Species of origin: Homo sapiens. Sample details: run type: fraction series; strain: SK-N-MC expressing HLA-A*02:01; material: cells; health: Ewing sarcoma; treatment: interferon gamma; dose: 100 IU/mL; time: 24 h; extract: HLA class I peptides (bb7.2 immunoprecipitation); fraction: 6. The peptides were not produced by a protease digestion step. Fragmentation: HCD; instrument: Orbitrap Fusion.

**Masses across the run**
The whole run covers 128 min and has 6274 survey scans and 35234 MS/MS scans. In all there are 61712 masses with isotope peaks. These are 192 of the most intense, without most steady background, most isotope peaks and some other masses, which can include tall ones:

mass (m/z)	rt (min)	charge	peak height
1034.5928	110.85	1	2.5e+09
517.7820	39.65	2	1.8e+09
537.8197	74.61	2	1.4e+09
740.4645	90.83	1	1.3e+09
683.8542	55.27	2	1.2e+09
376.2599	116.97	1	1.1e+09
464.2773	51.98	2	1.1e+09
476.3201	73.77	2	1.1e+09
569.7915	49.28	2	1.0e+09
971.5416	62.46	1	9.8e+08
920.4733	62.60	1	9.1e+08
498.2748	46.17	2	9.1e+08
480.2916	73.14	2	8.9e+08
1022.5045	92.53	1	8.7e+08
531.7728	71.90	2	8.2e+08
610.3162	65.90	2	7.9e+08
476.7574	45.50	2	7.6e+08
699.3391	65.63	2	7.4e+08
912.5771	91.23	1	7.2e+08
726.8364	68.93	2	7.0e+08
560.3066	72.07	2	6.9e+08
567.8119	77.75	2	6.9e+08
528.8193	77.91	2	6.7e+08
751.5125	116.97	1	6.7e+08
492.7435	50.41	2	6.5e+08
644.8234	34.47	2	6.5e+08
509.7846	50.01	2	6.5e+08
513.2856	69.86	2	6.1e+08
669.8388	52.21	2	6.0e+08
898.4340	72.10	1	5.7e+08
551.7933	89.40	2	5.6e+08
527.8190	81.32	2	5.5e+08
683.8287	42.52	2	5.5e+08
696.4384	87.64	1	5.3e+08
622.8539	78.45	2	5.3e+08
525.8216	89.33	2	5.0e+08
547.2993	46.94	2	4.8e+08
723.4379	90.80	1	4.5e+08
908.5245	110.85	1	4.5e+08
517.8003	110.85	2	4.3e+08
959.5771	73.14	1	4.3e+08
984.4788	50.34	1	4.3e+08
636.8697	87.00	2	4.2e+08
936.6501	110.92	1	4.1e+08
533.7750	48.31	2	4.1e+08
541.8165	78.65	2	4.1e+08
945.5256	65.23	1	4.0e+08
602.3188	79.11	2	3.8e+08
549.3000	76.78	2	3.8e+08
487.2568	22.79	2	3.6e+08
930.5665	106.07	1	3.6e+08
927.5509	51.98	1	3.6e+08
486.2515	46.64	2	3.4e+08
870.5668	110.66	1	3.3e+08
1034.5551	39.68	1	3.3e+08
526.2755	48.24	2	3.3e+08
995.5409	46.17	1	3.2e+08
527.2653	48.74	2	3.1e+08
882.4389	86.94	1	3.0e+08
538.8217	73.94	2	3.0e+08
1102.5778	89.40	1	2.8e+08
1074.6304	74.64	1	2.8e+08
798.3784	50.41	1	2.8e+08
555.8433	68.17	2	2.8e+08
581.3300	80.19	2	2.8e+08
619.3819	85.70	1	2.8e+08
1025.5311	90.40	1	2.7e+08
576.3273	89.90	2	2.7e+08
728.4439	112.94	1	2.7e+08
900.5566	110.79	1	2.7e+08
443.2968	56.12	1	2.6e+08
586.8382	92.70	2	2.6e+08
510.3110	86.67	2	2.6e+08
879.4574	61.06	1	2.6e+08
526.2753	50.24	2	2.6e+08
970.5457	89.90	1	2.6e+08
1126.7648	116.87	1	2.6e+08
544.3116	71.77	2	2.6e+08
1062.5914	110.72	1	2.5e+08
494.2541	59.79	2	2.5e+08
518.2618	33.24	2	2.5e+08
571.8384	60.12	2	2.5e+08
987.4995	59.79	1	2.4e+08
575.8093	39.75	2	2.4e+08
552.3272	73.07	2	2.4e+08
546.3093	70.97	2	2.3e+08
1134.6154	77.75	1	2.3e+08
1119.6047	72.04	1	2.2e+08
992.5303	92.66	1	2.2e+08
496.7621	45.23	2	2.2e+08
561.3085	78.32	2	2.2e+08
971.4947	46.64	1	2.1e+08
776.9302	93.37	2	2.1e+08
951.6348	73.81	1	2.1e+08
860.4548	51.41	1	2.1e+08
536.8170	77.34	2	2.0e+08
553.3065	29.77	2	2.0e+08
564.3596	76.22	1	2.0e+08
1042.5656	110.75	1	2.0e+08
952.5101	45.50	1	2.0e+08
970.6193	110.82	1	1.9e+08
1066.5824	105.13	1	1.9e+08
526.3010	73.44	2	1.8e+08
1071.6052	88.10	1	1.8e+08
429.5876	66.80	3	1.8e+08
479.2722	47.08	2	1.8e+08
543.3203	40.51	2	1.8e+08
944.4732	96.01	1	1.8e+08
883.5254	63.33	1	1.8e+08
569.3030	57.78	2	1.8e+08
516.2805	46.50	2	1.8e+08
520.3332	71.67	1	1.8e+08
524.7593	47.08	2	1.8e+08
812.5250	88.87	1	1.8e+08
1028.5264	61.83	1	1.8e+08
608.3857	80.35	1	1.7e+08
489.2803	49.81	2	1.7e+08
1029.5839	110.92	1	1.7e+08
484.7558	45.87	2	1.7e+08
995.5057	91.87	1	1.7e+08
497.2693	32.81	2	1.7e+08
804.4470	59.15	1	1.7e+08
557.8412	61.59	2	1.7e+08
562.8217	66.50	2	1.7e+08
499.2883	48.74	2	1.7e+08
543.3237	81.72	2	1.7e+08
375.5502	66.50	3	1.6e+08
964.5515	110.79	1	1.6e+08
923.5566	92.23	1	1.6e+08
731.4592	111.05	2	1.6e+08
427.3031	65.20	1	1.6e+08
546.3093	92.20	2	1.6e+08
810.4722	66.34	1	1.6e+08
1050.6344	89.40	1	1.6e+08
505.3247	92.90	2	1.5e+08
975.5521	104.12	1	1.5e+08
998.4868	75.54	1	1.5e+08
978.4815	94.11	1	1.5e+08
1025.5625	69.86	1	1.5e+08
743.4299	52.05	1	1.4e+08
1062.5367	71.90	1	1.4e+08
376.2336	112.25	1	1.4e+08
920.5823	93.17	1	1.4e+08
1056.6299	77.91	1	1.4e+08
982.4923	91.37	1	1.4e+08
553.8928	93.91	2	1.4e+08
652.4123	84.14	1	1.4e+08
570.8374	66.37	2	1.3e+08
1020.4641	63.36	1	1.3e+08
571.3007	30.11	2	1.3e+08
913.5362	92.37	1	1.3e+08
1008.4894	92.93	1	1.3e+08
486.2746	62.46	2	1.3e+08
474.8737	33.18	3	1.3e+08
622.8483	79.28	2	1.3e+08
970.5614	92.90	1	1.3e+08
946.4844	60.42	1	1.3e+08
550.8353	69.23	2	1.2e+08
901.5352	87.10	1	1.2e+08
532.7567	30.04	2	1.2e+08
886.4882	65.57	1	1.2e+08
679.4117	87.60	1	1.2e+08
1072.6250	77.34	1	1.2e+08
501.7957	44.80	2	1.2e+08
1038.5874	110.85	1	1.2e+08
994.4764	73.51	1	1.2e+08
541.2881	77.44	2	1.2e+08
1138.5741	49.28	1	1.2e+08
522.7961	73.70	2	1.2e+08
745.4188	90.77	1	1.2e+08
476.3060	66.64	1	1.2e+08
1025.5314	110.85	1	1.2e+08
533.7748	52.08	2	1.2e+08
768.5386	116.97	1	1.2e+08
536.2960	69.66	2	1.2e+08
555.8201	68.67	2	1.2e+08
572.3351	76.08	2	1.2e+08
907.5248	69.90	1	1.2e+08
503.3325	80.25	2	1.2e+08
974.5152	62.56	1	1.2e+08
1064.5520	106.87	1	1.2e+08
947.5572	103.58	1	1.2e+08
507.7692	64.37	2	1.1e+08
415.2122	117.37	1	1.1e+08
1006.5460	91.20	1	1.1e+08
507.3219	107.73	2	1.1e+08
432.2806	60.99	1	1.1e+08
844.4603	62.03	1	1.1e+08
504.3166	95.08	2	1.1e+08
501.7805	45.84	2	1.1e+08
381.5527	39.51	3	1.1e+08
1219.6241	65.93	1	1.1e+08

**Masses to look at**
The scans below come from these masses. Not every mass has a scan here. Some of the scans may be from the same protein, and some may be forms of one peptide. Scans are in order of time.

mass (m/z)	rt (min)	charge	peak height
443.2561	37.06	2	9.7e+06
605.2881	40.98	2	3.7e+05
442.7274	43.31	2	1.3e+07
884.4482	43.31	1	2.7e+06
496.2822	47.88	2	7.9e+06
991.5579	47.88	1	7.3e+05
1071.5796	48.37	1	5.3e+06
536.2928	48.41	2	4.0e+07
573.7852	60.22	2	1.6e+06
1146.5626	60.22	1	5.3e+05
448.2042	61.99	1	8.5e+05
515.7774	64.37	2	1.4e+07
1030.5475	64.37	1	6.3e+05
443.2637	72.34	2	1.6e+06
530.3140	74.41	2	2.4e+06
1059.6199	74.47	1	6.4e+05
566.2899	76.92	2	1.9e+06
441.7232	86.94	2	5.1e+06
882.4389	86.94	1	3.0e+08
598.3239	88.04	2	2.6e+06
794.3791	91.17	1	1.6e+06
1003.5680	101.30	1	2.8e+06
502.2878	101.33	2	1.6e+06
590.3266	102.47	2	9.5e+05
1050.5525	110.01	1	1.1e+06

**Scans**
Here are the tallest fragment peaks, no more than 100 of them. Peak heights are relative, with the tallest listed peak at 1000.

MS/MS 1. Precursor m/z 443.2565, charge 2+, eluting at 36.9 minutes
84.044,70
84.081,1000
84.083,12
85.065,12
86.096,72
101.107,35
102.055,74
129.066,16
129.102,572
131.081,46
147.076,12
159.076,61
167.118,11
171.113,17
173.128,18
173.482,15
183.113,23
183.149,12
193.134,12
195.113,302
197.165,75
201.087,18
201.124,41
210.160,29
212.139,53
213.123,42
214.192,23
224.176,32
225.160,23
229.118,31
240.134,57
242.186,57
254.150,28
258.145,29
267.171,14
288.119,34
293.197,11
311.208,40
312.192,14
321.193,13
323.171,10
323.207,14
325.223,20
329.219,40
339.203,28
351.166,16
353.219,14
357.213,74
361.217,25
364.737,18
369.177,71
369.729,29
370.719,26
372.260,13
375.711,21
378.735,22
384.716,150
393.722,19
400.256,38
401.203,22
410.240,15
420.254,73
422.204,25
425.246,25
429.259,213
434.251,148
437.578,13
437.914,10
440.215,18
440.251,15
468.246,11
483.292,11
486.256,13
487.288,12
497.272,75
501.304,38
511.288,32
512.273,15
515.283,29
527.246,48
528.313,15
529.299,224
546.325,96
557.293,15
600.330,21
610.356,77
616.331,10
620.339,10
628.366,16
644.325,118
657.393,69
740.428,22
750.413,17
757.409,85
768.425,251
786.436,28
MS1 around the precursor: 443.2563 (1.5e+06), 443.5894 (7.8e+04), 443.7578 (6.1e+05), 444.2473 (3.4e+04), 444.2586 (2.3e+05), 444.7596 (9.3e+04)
Ranking:
1. KTAVEAPLG (uncertain)
2. KEVTAAPAV (outside chance)
More than one peptide fits the precursor and some of the fragments.
Peak assignments (first sequence): 84.081 immonium K-NH3; 529.299 b5; 434.251 prec-H2O²⁺; 757.409 y8; 357.213 y4; 102.055 immonium E; 86.096 immonium L/I; 84.044 immonium E-H2O; 212.139 b2-H2O; 213.123 b2-NH3; 501.304 a5; 400.256 b4; 101.107 a1; 511.288 b5-H2O; 339.203 y4-H2O; 600.330 b6; 171.113 y2-H2O; 512.273 b5-NH3; 372.260 a4; 486.256 y5; 468.246 y5-H2O

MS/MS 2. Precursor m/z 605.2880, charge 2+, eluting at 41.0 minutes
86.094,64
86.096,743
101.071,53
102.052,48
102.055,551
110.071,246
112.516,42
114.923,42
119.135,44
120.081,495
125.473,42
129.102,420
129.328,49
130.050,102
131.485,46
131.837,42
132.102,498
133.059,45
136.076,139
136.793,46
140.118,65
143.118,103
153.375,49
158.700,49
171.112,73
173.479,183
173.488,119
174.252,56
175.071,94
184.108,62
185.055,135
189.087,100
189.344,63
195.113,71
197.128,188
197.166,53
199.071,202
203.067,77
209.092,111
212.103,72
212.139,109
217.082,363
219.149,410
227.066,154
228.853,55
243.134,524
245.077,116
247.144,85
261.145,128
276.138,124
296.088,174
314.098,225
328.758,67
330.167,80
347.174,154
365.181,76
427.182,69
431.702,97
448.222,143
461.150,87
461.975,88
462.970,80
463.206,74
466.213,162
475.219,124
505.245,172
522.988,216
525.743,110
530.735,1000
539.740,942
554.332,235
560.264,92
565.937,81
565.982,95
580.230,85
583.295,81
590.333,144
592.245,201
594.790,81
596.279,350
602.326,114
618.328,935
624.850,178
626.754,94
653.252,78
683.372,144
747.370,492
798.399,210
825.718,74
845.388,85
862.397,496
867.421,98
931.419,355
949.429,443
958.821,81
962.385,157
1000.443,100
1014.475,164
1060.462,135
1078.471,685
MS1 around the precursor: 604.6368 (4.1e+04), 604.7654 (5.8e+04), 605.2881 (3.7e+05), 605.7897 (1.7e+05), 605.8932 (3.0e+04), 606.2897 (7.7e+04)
Ranking:
1. KM(ox)ATGIEDSEL (secure)
Peak assignments: 530.735 b10-H2O²⁺; 539.740 b10²⁺; 618.328 b6; 86.096 immonium L/I; 1078.471 b10; 102.055 immonium E; 243.134 y2-H2O; 132.102 y1; 862.397 b8; 747.370 b7; 949.429 b9; 217.082 internal SE; 931.419 b9-H2O; 596.279 prec-H2O²⁺; 554.332 b6-CH4SO; 798.399 b8-CH4SO; 199.071 internal SE-H2O; 592.245 y5; 505.245 b5; 1014.475 b10-CH4SO; 466.213 b9-H2O²⁺; 347.174 b3; 227.066 internal ED-H2O; 683.372 b7-CH4SO; 590.333 a6; 448.222 b4; 1060.462 b10-H2O; 185.055 internal DS-H2O; 261.145 y2; 276.138 b2; 475.219 b9²⁺; 245.077 internal ED; 212.139 b2-CH4SO; 143.118 internal GI-CO; 189.087 internal SE-CO; 431.702 b8²⁺; 175.071 internal DS-CO; 461.150 internal EDSE; 845.388 y8-H2O; 330.167 y3-H2O; 203.067 internal DS; 365.181 b7-H2O²⁺; 463.206 y4; 171.112 internal GI

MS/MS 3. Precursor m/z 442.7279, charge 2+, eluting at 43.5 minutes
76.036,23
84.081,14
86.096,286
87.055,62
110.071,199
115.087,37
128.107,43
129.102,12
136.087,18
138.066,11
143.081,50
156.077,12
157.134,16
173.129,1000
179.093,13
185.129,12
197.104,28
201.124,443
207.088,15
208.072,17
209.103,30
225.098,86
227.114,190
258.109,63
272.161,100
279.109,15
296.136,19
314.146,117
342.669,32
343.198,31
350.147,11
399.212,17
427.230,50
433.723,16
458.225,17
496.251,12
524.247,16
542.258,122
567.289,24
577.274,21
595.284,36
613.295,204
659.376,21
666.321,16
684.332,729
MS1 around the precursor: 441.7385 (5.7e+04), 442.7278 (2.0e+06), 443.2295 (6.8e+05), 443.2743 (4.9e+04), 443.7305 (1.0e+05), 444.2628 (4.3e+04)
Ranking:
1. SLAADISHA (secure)
Peak assignments: 173.129 a2; 684.332 y7; 201.124 b2; 86.096 immonium L/I; 613.295 y6; 110.071 immonium H; 227.114 y2; 542.258 y5; 314.146 y3; 272.161 b3; 225.098 internal SH; 258.109 internal AAD; 427.230 y4; 143.081 internal AA; 115.087 internal AA-CO; 595.284 y6-H2O; 342.669 y7²⁺; 343.198 b4; 209.103 y2-H2O; 197.104 internal SH-CO; 296.136 y3-H2O; 458.225 b5; 399.212 y8²⁺; 157.134 internal LA-CO; 524.247 y5-H2O; 433.723 prec-H2O²⁺; 666.321 y7-H2O; 207.088 internal SH-H2O; 185.129 internal LA

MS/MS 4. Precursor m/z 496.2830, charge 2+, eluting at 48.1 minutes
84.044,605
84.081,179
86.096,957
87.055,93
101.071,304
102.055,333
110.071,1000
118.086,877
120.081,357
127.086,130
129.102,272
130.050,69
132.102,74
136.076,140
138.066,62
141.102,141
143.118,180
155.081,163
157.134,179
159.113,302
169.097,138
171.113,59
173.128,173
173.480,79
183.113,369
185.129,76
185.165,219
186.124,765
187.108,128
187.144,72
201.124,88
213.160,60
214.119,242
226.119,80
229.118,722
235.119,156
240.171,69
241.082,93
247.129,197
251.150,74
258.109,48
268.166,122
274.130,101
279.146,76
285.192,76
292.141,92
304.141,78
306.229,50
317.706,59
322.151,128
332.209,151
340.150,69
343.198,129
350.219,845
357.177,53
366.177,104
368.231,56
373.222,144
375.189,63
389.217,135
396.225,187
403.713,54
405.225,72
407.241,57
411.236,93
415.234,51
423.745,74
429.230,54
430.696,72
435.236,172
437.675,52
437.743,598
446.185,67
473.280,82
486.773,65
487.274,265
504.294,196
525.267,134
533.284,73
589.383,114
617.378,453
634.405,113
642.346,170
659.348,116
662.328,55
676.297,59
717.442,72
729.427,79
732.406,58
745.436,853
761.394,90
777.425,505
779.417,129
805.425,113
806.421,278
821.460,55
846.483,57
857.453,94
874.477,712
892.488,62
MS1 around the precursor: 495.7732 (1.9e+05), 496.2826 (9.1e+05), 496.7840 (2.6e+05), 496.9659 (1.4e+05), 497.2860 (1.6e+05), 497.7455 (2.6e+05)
Ranking:
1. VIHPGLQEV (secure)
Peak assignments: 110.071 immonium H; 86.096 immonium L/I; 118.086 y1; 745.436 b7; 350.219 b3; 229.118 y2-H2O; 874.477 b8; 84.044 immonium E-H2O; 437.743 b8²⁺; 617.378 b6; 102.055 immonium E; 101.071 immonium Q; 487.274 prec-H2O²⁺; 185.165 a2; 247.129 y2; 504.294 b5; 396.225 internal PGLQ; 143.118 internal GL-CO; 642.346 y6; 155.081 internal PG; 235.119 internal HP; 332.209 b3-H2O; 373.222 b7²⁺; 525.267 internal PGLQE; 127.086 internal PG-CO; 268.166 internal PGL; 589.383 a6; 857.453 b8-NH3; 292.141 internal HPG; 761.394 y7-H2O; 251.150 internal IH; 405.225 internal IHPG; 717.442 a7; 375.189 y3; 892.488 y8; 213.160 b2; 171.113 internal GL; 846.483 a8; 429.230 b8-NH3²⁺; 357.177 y3-H2O; 258.109 internal QE

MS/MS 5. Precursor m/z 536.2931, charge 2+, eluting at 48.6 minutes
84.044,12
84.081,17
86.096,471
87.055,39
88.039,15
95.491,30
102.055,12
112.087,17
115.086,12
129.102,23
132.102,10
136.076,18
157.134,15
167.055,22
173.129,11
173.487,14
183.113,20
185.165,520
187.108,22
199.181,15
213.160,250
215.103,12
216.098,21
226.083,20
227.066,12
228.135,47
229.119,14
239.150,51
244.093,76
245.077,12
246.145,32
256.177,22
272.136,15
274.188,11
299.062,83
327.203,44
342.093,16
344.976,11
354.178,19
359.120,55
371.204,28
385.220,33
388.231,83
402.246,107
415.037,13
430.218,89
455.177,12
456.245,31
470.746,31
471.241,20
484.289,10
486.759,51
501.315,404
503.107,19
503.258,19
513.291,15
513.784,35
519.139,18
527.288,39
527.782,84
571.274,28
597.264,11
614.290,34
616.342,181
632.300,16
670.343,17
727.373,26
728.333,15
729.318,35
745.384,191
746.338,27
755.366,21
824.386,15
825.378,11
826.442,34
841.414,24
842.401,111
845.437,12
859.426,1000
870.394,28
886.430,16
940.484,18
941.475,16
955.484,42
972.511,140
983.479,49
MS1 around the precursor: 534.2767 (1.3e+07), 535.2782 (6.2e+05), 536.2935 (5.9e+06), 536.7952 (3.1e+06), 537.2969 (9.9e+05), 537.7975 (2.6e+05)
Ranking:
1. VLNEDVRNL (secure)
Peak assignments: 859.426 y7; 185.165 a2; 86.096 immonium L/I; 501.315 y4; 213.160 b2; 745.384 y6; 616.342 y5; 972.511 y8; 842.401 y7-NH3; 402.246 y3; 430.218 y7²⁺; 527.782 prec-NH3²⁺; 244.093 internal NE; 359.120 internal NED; 486.759 y8²⁺; 228.135 y2-H2O; 327.203 b3; 955.484 y8-NH3; 527.288 prec-H2O²⁺; 87.055 immonium N; 826.442 b7; 385.220 y3-NH3; 246.145 y2; 470.746 b8²⁺; 456.245 b4; 571.274 b5; 371.204 internal DVR; 727.373 y6-H2O; 841.414 y7-H2O; 187.108 internal DV-CO; 256.177 internal VR; 216.098 internal NE-CO; 226.083 internal NE-H2O; 940.484 b8; 670.343 b6; 112.087 immonium R-NH3; 88.039 immonium D; 229.119 y2-NH3; 227.066 internal ED-H2O; 215.103 internal DV; 84.044 immonium E-H2O; 102.055 immonium E; 245.077 internal ED; 484.289 y4-NH3; 132.102 y1

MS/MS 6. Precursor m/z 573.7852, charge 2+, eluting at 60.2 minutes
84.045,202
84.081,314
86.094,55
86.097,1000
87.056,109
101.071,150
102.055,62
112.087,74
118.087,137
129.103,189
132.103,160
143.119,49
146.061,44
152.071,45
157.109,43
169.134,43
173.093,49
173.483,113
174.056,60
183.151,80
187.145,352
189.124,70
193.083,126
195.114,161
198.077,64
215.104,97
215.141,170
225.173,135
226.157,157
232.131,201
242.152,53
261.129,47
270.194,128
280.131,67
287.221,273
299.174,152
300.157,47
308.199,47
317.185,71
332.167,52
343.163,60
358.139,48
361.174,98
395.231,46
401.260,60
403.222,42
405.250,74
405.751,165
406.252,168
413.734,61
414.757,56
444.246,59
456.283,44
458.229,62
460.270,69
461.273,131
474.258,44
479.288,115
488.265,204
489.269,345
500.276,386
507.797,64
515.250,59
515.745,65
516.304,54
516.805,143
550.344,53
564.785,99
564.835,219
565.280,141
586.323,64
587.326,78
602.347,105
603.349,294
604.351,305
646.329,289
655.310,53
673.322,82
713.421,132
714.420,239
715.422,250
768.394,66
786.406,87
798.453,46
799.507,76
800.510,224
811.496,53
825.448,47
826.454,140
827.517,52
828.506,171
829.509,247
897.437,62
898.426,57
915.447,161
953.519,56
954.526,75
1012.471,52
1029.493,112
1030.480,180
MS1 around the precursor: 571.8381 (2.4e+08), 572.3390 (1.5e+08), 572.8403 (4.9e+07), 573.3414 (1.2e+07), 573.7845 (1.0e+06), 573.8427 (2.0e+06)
Ranking:
1. TLNDQTLENV (secure)
Peak assignments: 86.097 immonium L/I; 187.145 a2; 84.045 immonium E-H2O; 232.131 y2; 215.141 b2; 915.447 b8; 101.071 immonium Q; 565.280 prec-NH3²⁺; 118.087 y1; 1029.493 b9; 87.056 immonium N; 564.785 prec-H2O²⁺; 361.174 y3; 215.104 y2-NH3; 786.406 b7; 673.322 b6; 768.394 b7-H2O; 102.055 immonium E; 458.229 internal DQTL; 897.437 b8-H2O; 343.163 y3-H2O; 898.426 b8-NH3; 655.310 b6-H2O; 1012.471 b9-NH3; 358.139 internal NDQ; 474.258 y4

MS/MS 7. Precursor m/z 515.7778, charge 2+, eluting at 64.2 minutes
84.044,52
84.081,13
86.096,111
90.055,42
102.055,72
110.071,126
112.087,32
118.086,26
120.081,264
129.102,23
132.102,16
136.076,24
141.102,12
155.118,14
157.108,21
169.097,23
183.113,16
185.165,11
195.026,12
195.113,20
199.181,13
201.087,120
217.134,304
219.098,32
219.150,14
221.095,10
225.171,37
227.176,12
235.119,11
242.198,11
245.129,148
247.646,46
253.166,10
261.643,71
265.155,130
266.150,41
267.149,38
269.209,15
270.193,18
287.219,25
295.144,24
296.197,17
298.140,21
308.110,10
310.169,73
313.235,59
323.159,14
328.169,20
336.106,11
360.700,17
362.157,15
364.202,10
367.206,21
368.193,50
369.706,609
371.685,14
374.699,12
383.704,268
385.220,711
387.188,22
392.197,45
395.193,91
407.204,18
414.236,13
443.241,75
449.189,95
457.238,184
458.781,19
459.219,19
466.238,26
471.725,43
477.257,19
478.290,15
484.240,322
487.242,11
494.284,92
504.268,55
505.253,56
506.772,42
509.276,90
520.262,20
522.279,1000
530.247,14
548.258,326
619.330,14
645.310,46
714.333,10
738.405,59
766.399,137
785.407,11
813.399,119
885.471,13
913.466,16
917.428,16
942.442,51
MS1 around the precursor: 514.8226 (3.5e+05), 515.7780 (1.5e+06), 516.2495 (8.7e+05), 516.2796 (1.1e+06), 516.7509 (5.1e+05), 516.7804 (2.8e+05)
Ranking:
1. RLDHPFFV (secure)
Peak assignments: 522.279 b4; 385.220 b3; 217.134 internal PF-CO; 383.704 b6²⁺; 120.081 immonium F; 457.238 b7²⁺; 245.129 internal PF; 766.399 b6; 265.155 y2; 110.071 immonium H; 86.096 immonium L/I; 494.284 a4; 509.276 y4; 310.169 b5²⁺; 261.643 b4²⁺; 738.405 a6; 505.253 b4-NH3; 504.268 b4-H2O; 368.193 b3-NH3; 392.197 internal PFF; 506.772 prec-H2O²⁺; 267.149 internal FF-CO; 112.087 immonium R-NH3; 118.086 y1; 295.144 internal FF; 367.206 b3-H2O; 270.193 b2; 913.466 b7; 619.330 b5; 885.471 a7; 374.699 b6-H2O²⁺; 235.119 internal HP; 242.198 a2; 253.166 b2-NH3

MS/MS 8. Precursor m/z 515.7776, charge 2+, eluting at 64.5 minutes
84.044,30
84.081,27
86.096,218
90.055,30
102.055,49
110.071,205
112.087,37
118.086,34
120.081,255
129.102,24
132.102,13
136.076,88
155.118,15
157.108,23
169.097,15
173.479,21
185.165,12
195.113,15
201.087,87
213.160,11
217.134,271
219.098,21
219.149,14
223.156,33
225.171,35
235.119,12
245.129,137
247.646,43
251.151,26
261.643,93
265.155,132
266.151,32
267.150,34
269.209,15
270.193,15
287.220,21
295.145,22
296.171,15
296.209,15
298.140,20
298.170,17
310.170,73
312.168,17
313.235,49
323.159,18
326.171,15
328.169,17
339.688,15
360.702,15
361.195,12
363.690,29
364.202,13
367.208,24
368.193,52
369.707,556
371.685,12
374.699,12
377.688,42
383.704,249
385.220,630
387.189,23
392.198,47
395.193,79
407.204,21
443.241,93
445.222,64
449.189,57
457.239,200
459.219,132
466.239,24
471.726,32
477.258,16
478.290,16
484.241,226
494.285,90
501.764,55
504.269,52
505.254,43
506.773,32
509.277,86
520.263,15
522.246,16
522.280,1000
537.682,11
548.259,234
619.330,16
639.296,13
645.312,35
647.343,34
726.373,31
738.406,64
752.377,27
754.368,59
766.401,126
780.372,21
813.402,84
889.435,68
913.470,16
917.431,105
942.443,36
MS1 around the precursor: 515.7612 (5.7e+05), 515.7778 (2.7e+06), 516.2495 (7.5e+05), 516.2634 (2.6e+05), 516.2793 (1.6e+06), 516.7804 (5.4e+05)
The same precursor as scan 7 and at about the same time. Shared peaks include that scan's b5²⁺, b6, b6²⁺, b7, b7²⁺, y1, y2 and y4.
Ranking:
1. RLDHPFFV (secure)
Peak assignments: 522.280 b4; 385.220 b3; 217.134 internal PF-CO; 120.081 immonium F; 383.704 b6²⁺; 86.096 immonium L/I; 110.071 immonium H; 457.239 b7²⁺; 245.129 internal PF; 265.155 y2; 766.401 b6; 261.643 b4²⁺; 494.285 a4; 509.277 y4; 310.170 b5²⁺; 738.406 a6; 504.269 b4-H2O; 368.193 b3-NH3; 392.198 internal PFF; 505.254 b4-NH3; 112.087 immonium R-NH3; 118.086 y1; 267.150 internal FF-CO; 506.773 prec-H2O²⁺; 367.208 b3-H2O; 295.145 internal FF; 619.330 b5; 913.470 b7; 270.193 b2; 374.699 b6-H2O²⁺; 235.119 internal HP

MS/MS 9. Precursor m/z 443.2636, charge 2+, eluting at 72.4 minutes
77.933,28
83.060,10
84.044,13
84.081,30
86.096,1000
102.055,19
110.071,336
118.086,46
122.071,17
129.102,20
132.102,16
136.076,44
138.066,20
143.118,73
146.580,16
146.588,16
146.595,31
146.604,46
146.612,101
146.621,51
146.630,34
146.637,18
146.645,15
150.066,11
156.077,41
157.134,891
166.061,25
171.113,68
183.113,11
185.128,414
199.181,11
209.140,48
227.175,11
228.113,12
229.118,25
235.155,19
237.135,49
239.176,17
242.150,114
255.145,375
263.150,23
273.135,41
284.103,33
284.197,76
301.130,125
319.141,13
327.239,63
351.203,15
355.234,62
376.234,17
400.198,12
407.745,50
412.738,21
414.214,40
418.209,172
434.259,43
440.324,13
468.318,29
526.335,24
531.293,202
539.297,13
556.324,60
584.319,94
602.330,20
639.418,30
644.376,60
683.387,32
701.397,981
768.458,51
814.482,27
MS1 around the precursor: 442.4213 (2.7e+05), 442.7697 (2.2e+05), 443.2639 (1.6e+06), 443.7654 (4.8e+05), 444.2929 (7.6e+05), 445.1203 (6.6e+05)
Ranking:
1. ALGLLYHV (secure)
Peak assignments: 86.096 immonium L/I; 701.397 y6; 157.134 a2; 185.128 b2; 255.145 y2; 110.071 immonium H; 531.293 y4; 418.209 y3; 301.130 internal YH; 242.150 b3; 284.197 internal LGL; 143.118 internal LG-CO; 171.113 internal LG; 327.239 a4; 355.234 b4; 644.376 y5; 407.745 y7²⁺; 237.135 y2-H2O; 118.086 y1; 136.076 immonium Y; 434.259 prec-H2O²⁺; 273.135 internal YH-CO; 414.214 internal LYH; 468.318 b5; 814.482 y7; 351.203 y6²⁺; 440.324 a5; 400.198 y3-H2O; 227.175 internal LL; 199.181 internal LL-CO

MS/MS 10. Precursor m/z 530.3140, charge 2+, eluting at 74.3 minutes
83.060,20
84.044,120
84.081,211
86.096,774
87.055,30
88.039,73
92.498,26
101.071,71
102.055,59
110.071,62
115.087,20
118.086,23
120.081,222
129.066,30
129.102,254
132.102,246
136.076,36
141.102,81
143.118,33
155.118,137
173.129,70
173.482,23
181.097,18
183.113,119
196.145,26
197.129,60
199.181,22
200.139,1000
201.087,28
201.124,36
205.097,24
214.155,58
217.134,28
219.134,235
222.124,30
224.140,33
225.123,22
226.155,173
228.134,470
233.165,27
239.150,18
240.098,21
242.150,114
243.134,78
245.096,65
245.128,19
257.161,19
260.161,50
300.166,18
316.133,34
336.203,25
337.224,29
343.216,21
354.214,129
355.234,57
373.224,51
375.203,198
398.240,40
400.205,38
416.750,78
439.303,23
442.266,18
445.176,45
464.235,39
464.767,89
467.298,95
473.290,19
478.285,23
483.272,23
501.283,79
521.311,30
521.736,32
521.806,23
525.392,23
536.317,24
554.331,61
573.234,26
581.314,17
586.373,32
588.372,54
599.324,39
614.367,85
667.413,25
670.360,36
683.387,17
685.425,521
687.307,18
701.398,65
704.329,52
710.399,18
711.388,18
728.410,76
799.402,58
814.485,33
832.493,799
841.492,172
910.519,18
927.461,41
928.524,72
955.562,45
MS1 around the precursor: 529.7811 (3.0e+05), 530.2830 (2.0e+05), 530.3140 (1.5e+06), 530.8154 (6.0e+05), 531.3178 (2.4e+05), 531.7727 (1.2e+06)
Ranking:
1. NIFPKQISL (secure)
Peak assignments: 200.139 a2; 832.493 y7; 86.096 immonium L/I; 685.425 y6; 228.134 b2; 132.102 y1; 219.134 y2; 120.081 immonium F; 84.081 immonium K-NH3; 375.203 b3; 226.155 internal PK; 841.492 b7; 354.214 internal PKQ; 84.044 immonium Q-NH3; 242.150 internal QI; 467.298 internal PKQI; 464.767 b8²⁺; 501.283 internal FPKQ; 416.750 y7²⁺; 728.410 b6; 928.524 b8; 101.071 immonium Q; 554.331 internal PKQIS; 214.155 internal QI-CO; 588.372 y5; 373.224 internal FPK; 201.124 y2-H2O; 814.485 y7-H2O; 87.055 a1; 521.311 prec-H2O²⁺; 217.134 internal FP-CO; 667.413 y6-H2O; 521.806 prec-NH3²⁺; 343.216 y6²⁺; 245.128 internal FP; 257.161 internal KQ; 473.290 y8²⁺; 711.388 b6-NH3; 710.399 b6-H2O; 910.519 b8-H2O; 442.266 y4-H2O

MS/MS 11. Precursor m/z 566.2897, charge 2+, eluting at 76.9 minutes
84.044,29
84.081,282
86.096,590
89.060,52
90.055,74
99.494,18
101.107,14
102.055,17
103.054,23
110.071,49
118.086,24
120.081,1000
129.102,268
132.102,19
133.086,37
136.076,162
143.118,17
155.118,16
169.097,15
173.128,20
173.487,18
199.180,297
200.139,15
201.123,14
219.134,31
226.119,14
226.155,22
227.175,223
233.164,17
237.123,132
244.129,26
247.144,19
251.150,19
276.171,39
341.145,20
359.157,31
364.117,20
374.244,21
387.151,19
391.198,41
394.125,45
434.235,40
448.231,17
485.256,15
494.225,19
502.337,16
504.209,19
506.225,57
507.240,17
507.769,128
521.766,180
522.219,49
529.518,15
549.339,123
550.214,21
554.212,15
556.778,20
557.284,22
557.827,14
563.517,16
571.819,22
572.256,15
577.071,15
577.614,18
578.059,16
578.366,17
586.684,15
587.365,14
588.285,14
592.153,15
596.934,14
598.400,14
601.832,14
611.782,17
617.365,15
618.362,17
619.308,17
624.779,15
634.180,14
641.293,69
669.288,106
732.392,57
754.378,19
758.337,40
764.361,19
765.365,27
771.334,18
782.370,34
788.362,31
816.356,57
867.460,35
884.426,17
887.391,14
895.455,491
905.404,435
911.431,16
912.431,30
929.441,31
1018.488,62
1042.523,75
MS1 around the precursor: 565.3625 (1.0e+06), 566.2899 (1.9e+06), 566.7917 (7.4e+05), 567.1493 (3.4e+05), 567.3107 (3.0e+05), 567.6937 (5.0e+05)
Ranking:
1. ILFKDDYFA (secure)
Peak assignments: 120.081 immonium F; 86.096 immonium L/I; 895.455 b7; 905.404 y7; 199.180 a2; 84.081 immonium K-NH3; 227.175 b2; 521.766 b8²⁺; 136.076 immonium Y; 237.123 y2; 1042.523 b8; 90.055 y1; 1018.488 y8; 732.392 b6; 506.225 internal FKDD; 522.219 internal KDDY; 394.125 internal DDY; 391.198 internal FKD; 758.337 y6; 276.171 internal FK; 867.460 a7; 359.157 internal KDD; 244.129 internal KD; 557.284 prec-H2O²⁺; 374.244 b3; 448.231 b7²⁺; 502.337 b4; 617.365 b5; 887.391 y7-H2O; 101.107 immonium K

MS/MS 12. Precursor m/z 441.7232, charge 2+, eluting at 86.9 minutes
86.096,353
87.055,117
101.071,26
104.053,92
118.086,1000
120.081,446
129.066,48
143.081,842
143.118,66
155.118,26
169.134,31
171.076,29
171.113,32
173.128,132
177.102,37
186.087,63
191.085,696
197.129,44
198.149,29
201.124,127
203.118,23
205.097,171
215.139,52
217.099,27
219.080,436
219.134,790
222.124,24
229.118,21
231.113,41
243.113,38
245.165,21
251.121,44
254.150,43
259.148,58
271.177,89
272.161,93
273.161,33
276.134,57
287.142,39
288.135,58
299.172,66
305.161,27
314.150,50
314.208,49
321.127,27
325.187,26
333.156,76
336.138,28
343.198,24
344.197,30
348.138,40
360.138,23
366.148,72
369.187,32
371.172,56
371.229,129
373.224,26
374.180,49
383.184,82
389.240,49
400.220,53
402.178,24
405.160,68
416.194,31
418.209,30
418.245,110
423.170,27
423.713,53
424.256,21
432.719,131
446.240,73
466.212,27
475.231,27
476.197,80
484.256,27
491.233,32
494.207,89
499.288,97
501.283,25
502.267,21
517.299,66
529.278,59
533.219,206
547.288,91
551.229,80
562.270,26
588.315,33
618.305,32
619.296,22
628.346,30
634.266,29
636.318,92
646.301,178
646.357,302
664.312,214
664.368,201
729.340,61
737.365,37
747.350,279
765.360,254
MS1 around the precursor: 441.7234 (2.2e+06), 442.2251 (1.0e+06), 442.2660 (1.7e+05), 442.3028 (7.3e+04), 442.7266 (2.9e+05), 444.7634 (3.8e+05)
Ranking:
1. SMFGAGLTV (secure)
Peak assignments: 118.086 y1; 219.134 y2; 191.085 a2; 120.081 immonium F; 219.080 b2; 86.096 immonium L/I; 646.357 y7-H2O; 747.350 b8-H2O; 765.360 b8; 664.312 b7; 533.219 b6-H2O; 664.368 y7; 646.301 b7-H2O; 205.097 internal FG; 432.719 prec-H2O²⁺; 371.229 y4-H2O; 201.124 y2-H2O; 499.288 y6-H2O; 272.161 internal GLT; 104.053 immonium M; 636.318 a7; 494.207 b5; 551.229 b6; 476.197 b5-H2O; 333.156 internal FGAG; 366.148 b3; 405.160 b4-H2O; 143.118 internal GL-CO; 517.299 y6; 299.172 internal GAGL; 186.087 internal GAG; 276.134 internal FGA; 215.139 internal LT; 389.240 y4; 314.208 y3-H2O; 129.066 internal GA; 197.129 internal LT-H2O; 254.150 internal GLT-H2O; 348.138 b3-H2O; 737.365 a8; 177.102 internal FG-CO; 171.113 internal GL; 336.138 internal MFG; 466.212 a5; 423.170 b4; 101.071 internal GA-CO; 343.198 internal AGLT

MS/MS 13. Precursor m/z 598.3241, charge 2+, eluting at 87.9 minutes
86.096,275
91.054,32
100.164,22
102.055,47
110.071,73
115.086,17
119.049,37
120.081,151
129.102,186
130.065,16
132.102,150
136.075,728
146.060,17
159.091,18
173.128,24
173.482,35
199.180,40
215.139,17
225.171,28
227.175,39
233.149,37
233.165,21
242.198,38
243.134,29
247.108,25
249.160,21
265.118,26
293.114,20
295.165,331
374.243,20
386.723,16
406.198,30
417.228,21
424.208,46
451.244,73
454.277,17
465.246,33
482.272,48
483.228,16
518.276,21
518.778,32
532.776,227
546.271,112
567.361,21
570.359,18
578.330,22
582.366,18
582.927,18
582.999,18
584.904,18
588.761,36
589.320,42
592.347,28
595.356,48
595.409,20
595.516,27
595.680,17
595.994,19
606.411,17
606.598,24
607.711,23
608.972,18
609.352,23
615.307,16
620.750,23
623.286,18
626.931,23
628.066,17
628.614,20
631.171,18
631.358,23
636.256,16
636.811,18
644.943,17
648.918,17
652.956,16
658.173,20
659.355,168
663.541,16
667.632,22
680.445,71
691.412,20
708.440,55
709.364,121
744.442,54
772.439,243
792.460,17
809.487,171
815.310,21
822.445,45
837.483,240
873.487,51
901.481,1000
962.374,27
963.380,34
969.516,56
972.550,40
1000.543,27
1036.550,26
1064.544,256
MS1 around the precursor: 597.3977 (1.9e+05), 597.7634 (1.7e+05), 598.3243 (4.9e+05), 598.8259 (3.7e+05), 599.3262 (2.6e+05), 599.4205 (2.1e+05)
Ranking:
1. RIM(ox)ELLEYI (secure)
Peak assignments: 901.481 b7; 136.075 immonium Y; 295.165 y2; 86.096 immonium L/I; 1064.544 b8; 772.439 b6; 837.483 b7-CH4SO; 532.776 b8²⁺; 659.355 b5; 132.102 y1; 546.271 b4; 451.244 b7²⁺; 708.440 b6-CH4SO; 744.442 a6; 873.487 a7; 595.356 b5-CH4SO; 482.272 b4-CH4SO; 102.055 immonium E; 424.208 y3; 589.320 prec-H2O²⁺; 199.180 internal LL-CO; 227.175 internal LL; 242.198 a2; 406.198 y3-H2O; 243.134 internal EL; 1000.543 b8-CH4SO; 1036.550 a8; 265.118 internal EY-CO; 631.358 a5; 518.276 a4; 417.228 b3; 293.114 internal EY; 215.139 internal EL-CO; 386.723 b6²⁺

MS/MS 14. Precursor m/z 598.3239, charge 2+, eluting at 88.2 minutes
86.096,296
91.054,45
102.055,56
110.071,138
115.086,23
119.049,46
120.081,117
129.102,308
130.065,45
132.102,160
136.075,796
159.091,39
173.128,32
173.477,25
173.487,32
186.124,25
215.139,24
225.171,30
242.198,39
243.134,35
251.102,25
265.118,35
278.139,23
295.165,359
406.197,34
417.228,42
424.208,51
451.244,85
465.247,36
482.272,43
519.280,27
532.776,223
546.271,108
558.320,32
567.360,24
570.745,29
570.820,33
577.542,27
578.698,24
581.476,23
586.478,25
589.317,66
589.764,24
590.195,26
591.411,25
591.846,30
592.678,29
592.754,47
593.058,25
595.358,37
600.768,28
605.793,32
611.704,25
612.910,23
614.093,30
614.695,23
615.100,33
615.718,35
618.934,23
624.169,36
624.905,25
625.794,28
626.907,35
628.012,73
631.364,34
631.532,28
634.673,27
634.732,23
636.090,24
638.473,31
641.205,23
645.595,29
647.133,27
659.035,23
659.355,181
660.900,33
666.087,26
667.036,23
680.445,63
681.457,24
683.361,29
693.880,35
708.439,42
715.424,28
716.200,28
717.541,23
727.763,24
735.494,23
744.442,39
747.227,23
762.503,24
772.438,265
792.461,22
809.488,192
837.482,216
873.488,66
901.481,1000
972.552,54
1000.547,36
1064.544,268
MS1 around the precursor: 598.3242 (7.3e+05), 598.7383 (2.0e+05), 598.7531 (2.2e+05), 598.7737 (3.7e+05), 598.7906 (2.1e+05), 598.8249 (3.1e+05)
Same precursor as scan 13 and at about the same time. Recurring here: that scan's b6, b7, b7²⁺, b8, b8²⁺, y1, y2 and y3.
Ranking:
1. RIM(ox)ELLEYI (secure)
Peak assignments: 901.481 b7; 136.075 immonium Y; 295.165 y2; 86.096 immonium L/I; 1064.544 b8; 772.438 b6; 532.776 b8²⁺; 837.482 b7-CH4SO; 659.355 b5; 132.102 y1; 546.271 b4; 451.244 b7²⁺; 589.317 prec-H2O²⁺; 873.488 a7; 102.055 immonium E; 424.208 y3; 482.272 b4-CH4SO; 417.228 b3; 708.439 b6-CH4SO; 744.442 a6; 242.198 a2; 595.358 b5-CH4SO; 1000.547 b8-CH4SO; 243.134 internal EL; 406.197 y3-H2O; 631.364 a5; 519.280 y4-H2O; 215.139 internal EL-CO

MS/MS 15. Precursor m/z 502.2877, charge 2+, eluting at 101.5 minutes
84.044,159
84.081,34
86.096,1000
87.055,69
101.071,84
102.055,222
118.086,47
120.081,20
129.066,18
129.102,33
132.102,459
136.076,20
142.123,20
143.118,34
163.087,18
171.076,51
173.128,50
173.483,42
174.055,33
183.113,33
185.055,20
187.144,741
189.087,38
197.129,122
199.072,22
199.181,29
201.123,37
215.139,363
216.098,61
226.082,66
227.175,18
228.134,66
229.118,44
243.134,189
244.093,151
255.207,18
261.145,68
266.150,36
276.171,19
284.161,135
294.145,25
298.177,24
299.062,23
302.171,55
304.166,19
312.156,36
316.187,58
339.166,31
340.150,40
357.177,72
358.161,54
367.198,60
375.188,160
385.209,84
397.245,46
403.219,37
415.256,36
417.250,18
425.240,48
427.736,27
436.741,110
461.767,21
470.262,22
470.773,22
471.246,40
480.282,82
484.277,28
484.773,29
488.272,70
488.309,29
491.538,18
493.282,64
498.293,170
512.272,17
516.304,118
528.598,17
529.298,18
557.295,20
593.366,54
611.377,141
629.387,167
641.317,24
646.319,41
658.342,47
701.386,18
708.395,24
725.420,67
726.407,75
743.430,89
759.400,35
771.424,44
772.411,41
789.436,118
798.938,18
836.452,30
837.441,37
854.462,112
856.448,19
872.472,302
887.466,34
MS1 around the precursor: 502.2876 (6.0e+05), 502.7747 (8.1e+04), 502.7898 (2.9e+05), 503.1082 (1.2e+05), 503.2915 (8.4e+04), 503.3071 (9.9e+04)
Ranking:
1. TLTSLLNEI (secure)
Peak assignments: 86.096 immonium L/I; 187.144 a2; 132.102 y1; 215.139 b2; 872.472 b8; 102.055 immonium E; 243.134 y2-H2O; 498.293 b5-H2O; 629.387 b6; 375.188 y3; 84.044 immonium E-H2O; 244.093 internal NE; 611.377 b6-H2O; 284.161 internal LTS-H2O; 197.129 b2-H2O; 789.436 y7; 516.304 b5; 854.462 b8-H2O; 743.430 b7; 385.209 b4-H2O; 726.407 b7-NH3; 357.177 y3-H2O; 488.272 y4; 87.055 immonium N; 261.145 y2; 725.420 b7-H2O; 226.082 internal NE-H2O; 228.134 internal LN; 493.282 prec-H2O²⁺; 216.098 internal NE-CO; 316.187 b3; 302.171 internal LTS; 358.161 y3-NH3; 171.076 internal TS-H2O; 173.128 internal SL-CO; 771.424 y7-H2O; 772.411 y7-NH3; 471.246 y4-NH3; 189.087 internal TS; 403.219 b4; 201.123 internal SL; 415.256 internal LTSL; 183.113 internal SL-H2O; 488.309 a5; 199.181 internal LL-CO; 298.177 b3-H2O; 470.262 y4-H2O; 227.175 internal LL

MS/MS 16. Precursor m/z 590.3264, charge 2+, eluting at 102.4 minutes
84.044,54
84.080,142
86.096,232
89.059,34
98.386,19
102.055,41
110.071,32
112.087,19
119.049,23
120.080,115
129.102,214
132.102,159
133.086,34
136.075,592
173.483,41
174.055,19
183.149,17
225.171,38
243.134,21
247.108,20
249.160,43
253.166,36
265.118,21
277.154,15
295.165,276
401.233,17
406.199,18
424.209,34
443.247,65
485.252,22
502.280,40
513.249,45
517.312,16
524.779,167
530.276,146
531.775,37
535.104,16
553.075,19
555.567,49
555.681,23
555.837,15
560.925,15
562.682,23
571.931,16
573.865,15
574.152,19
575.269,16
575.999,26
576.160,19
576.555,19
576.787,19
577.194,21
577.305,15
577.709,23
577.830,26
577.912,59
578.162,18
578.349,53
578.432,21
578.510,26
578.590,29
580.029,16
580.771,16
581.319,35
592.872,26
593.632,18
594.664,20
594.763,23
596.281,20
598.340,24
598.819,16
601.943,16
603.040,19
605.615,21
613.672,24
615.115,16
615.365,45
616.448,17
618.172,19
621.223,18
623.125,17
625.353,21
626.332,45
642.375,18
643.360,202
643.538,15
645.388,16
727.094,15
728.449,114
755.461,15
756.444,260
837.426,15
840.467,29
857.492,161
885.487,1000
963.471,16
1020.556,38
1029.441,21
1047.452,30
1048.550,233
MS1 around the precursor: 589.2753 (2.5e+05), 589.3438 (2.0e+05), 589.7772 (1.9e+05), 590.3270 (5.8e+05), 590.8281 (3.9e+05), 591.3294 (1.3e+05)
Compared with scan 14, this peptide measures about 15.99 Da lighter. Recurring here: scan 14's y1, y2 and y3. Moved by the same mass: scan 14's b3 to 401.233, b4 to 530.276, b5 to 643.360, b6 to 756.444, b7 to 885.487.
Ranking:
1. RIMELLEYI (secure)
Peak assignments: 885.487 b7; 136.075 immonium Y; 295.165 y2; 756.444 b6; 1048.550 b8; 86.096 immonium L/I; 643.360 b5; 524.779 b8²⁺; 857.492 a7; 132.102 y1; 530.276 b4; 728.449 a6; 443.247 b7²⁺; 84.044 immonium E-H2O; 626.332 b5-NH3; 615.365 a5; 513.249 b4-NH3; 102.055 immonium E; 502.280 a4; 1020.556 a8; 253.166 b2-NH3; 581.319 prec-H2O²⁺; 424.209 y3; 625.353 b5-H2O; 243.134 internal EL; 112.087 immonium R-NH3; 406.199 y3-H2O; 401.233 b3; 277.154 y2-H2O

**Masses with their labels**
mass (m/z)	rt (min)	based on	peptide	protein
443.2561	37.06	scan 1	KTAVEAPLG (uncertain)	-
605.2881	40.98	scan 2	KM(ox)ATGIEDSEL	CUL4A
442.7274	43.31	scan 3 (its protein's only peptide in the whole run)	SLAADISHA	E4F1 (rests on one peptide)
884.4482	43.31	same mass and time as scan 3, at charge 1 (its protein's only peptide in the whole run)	SLAADISHA	E4F1 (rests on one peptide)
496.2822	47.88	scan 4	VIHPGLQEV	MGA
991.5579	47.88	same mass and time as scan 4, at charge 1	VIHPGLQEV	MGA
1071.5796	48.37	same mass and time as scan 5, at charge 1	VLNEDVRNL	ROCK2
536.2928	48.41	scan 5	VLNEDVRNL	ROCK2
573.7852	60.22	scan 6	TLNDQTLENV	COPG1
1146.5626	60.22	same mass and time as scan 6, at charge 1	TLNDQTLENV	COPG1
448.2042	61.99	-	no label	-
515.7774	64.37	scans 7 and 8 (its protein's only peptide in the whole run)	RLDHPFFV	PDPK1 (or a close relative) (rests on one peptide)
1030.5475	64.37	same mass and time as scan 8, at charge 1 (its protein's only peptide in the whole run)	RLDHPFFV	PDPK1 (or a close relative) (rests on one peptide)
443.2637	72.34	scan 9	ALGLLYHV	COPG1
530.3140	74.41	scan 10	NIFPKQISL	MGA
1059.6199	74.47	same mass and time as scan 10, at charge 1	NIFPKQISL	MGA
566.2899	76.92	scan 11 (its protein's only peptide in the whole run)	ILFKDDYFA	SSB (rests on one peptide)
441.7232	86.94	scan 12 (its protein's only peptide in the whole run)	SMFGAGLTV	ATP6V0B (rests on one peptide)
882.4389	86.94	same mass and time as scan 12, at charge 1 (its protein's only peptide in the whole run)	SMFGAGLTV	ATP6V0B (rests on one peptide)
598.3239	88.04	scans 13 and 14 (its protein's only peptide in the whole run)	RIM(ox)ELLEYI	MAP3K4 (rests on one peptide)
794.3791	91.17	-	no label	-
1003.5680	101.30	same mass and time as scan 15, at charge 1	TLTSLLNEI	MGA
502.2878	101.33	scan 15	TLTSLLNEI	MGA
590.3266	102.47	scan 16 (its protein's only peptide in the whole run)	RIMELLEYI	MAP3K4 (rests on one peptide)
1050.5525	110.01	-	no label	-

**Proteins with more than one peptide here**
- Scans 4, 10 and 15: 3 peptides of MAX gene-associated protein (MGA, Q8IWI9). These scans cover residues 722-730, 962-970 and 2822-2830 of its 3065 residues.
- Scans 6 and 9: 2 peptides of Coatomer subunit gamma-1 (COPG1, Q9Y678). These scans cover residues 196-203 and 668-677 of its 874 residues.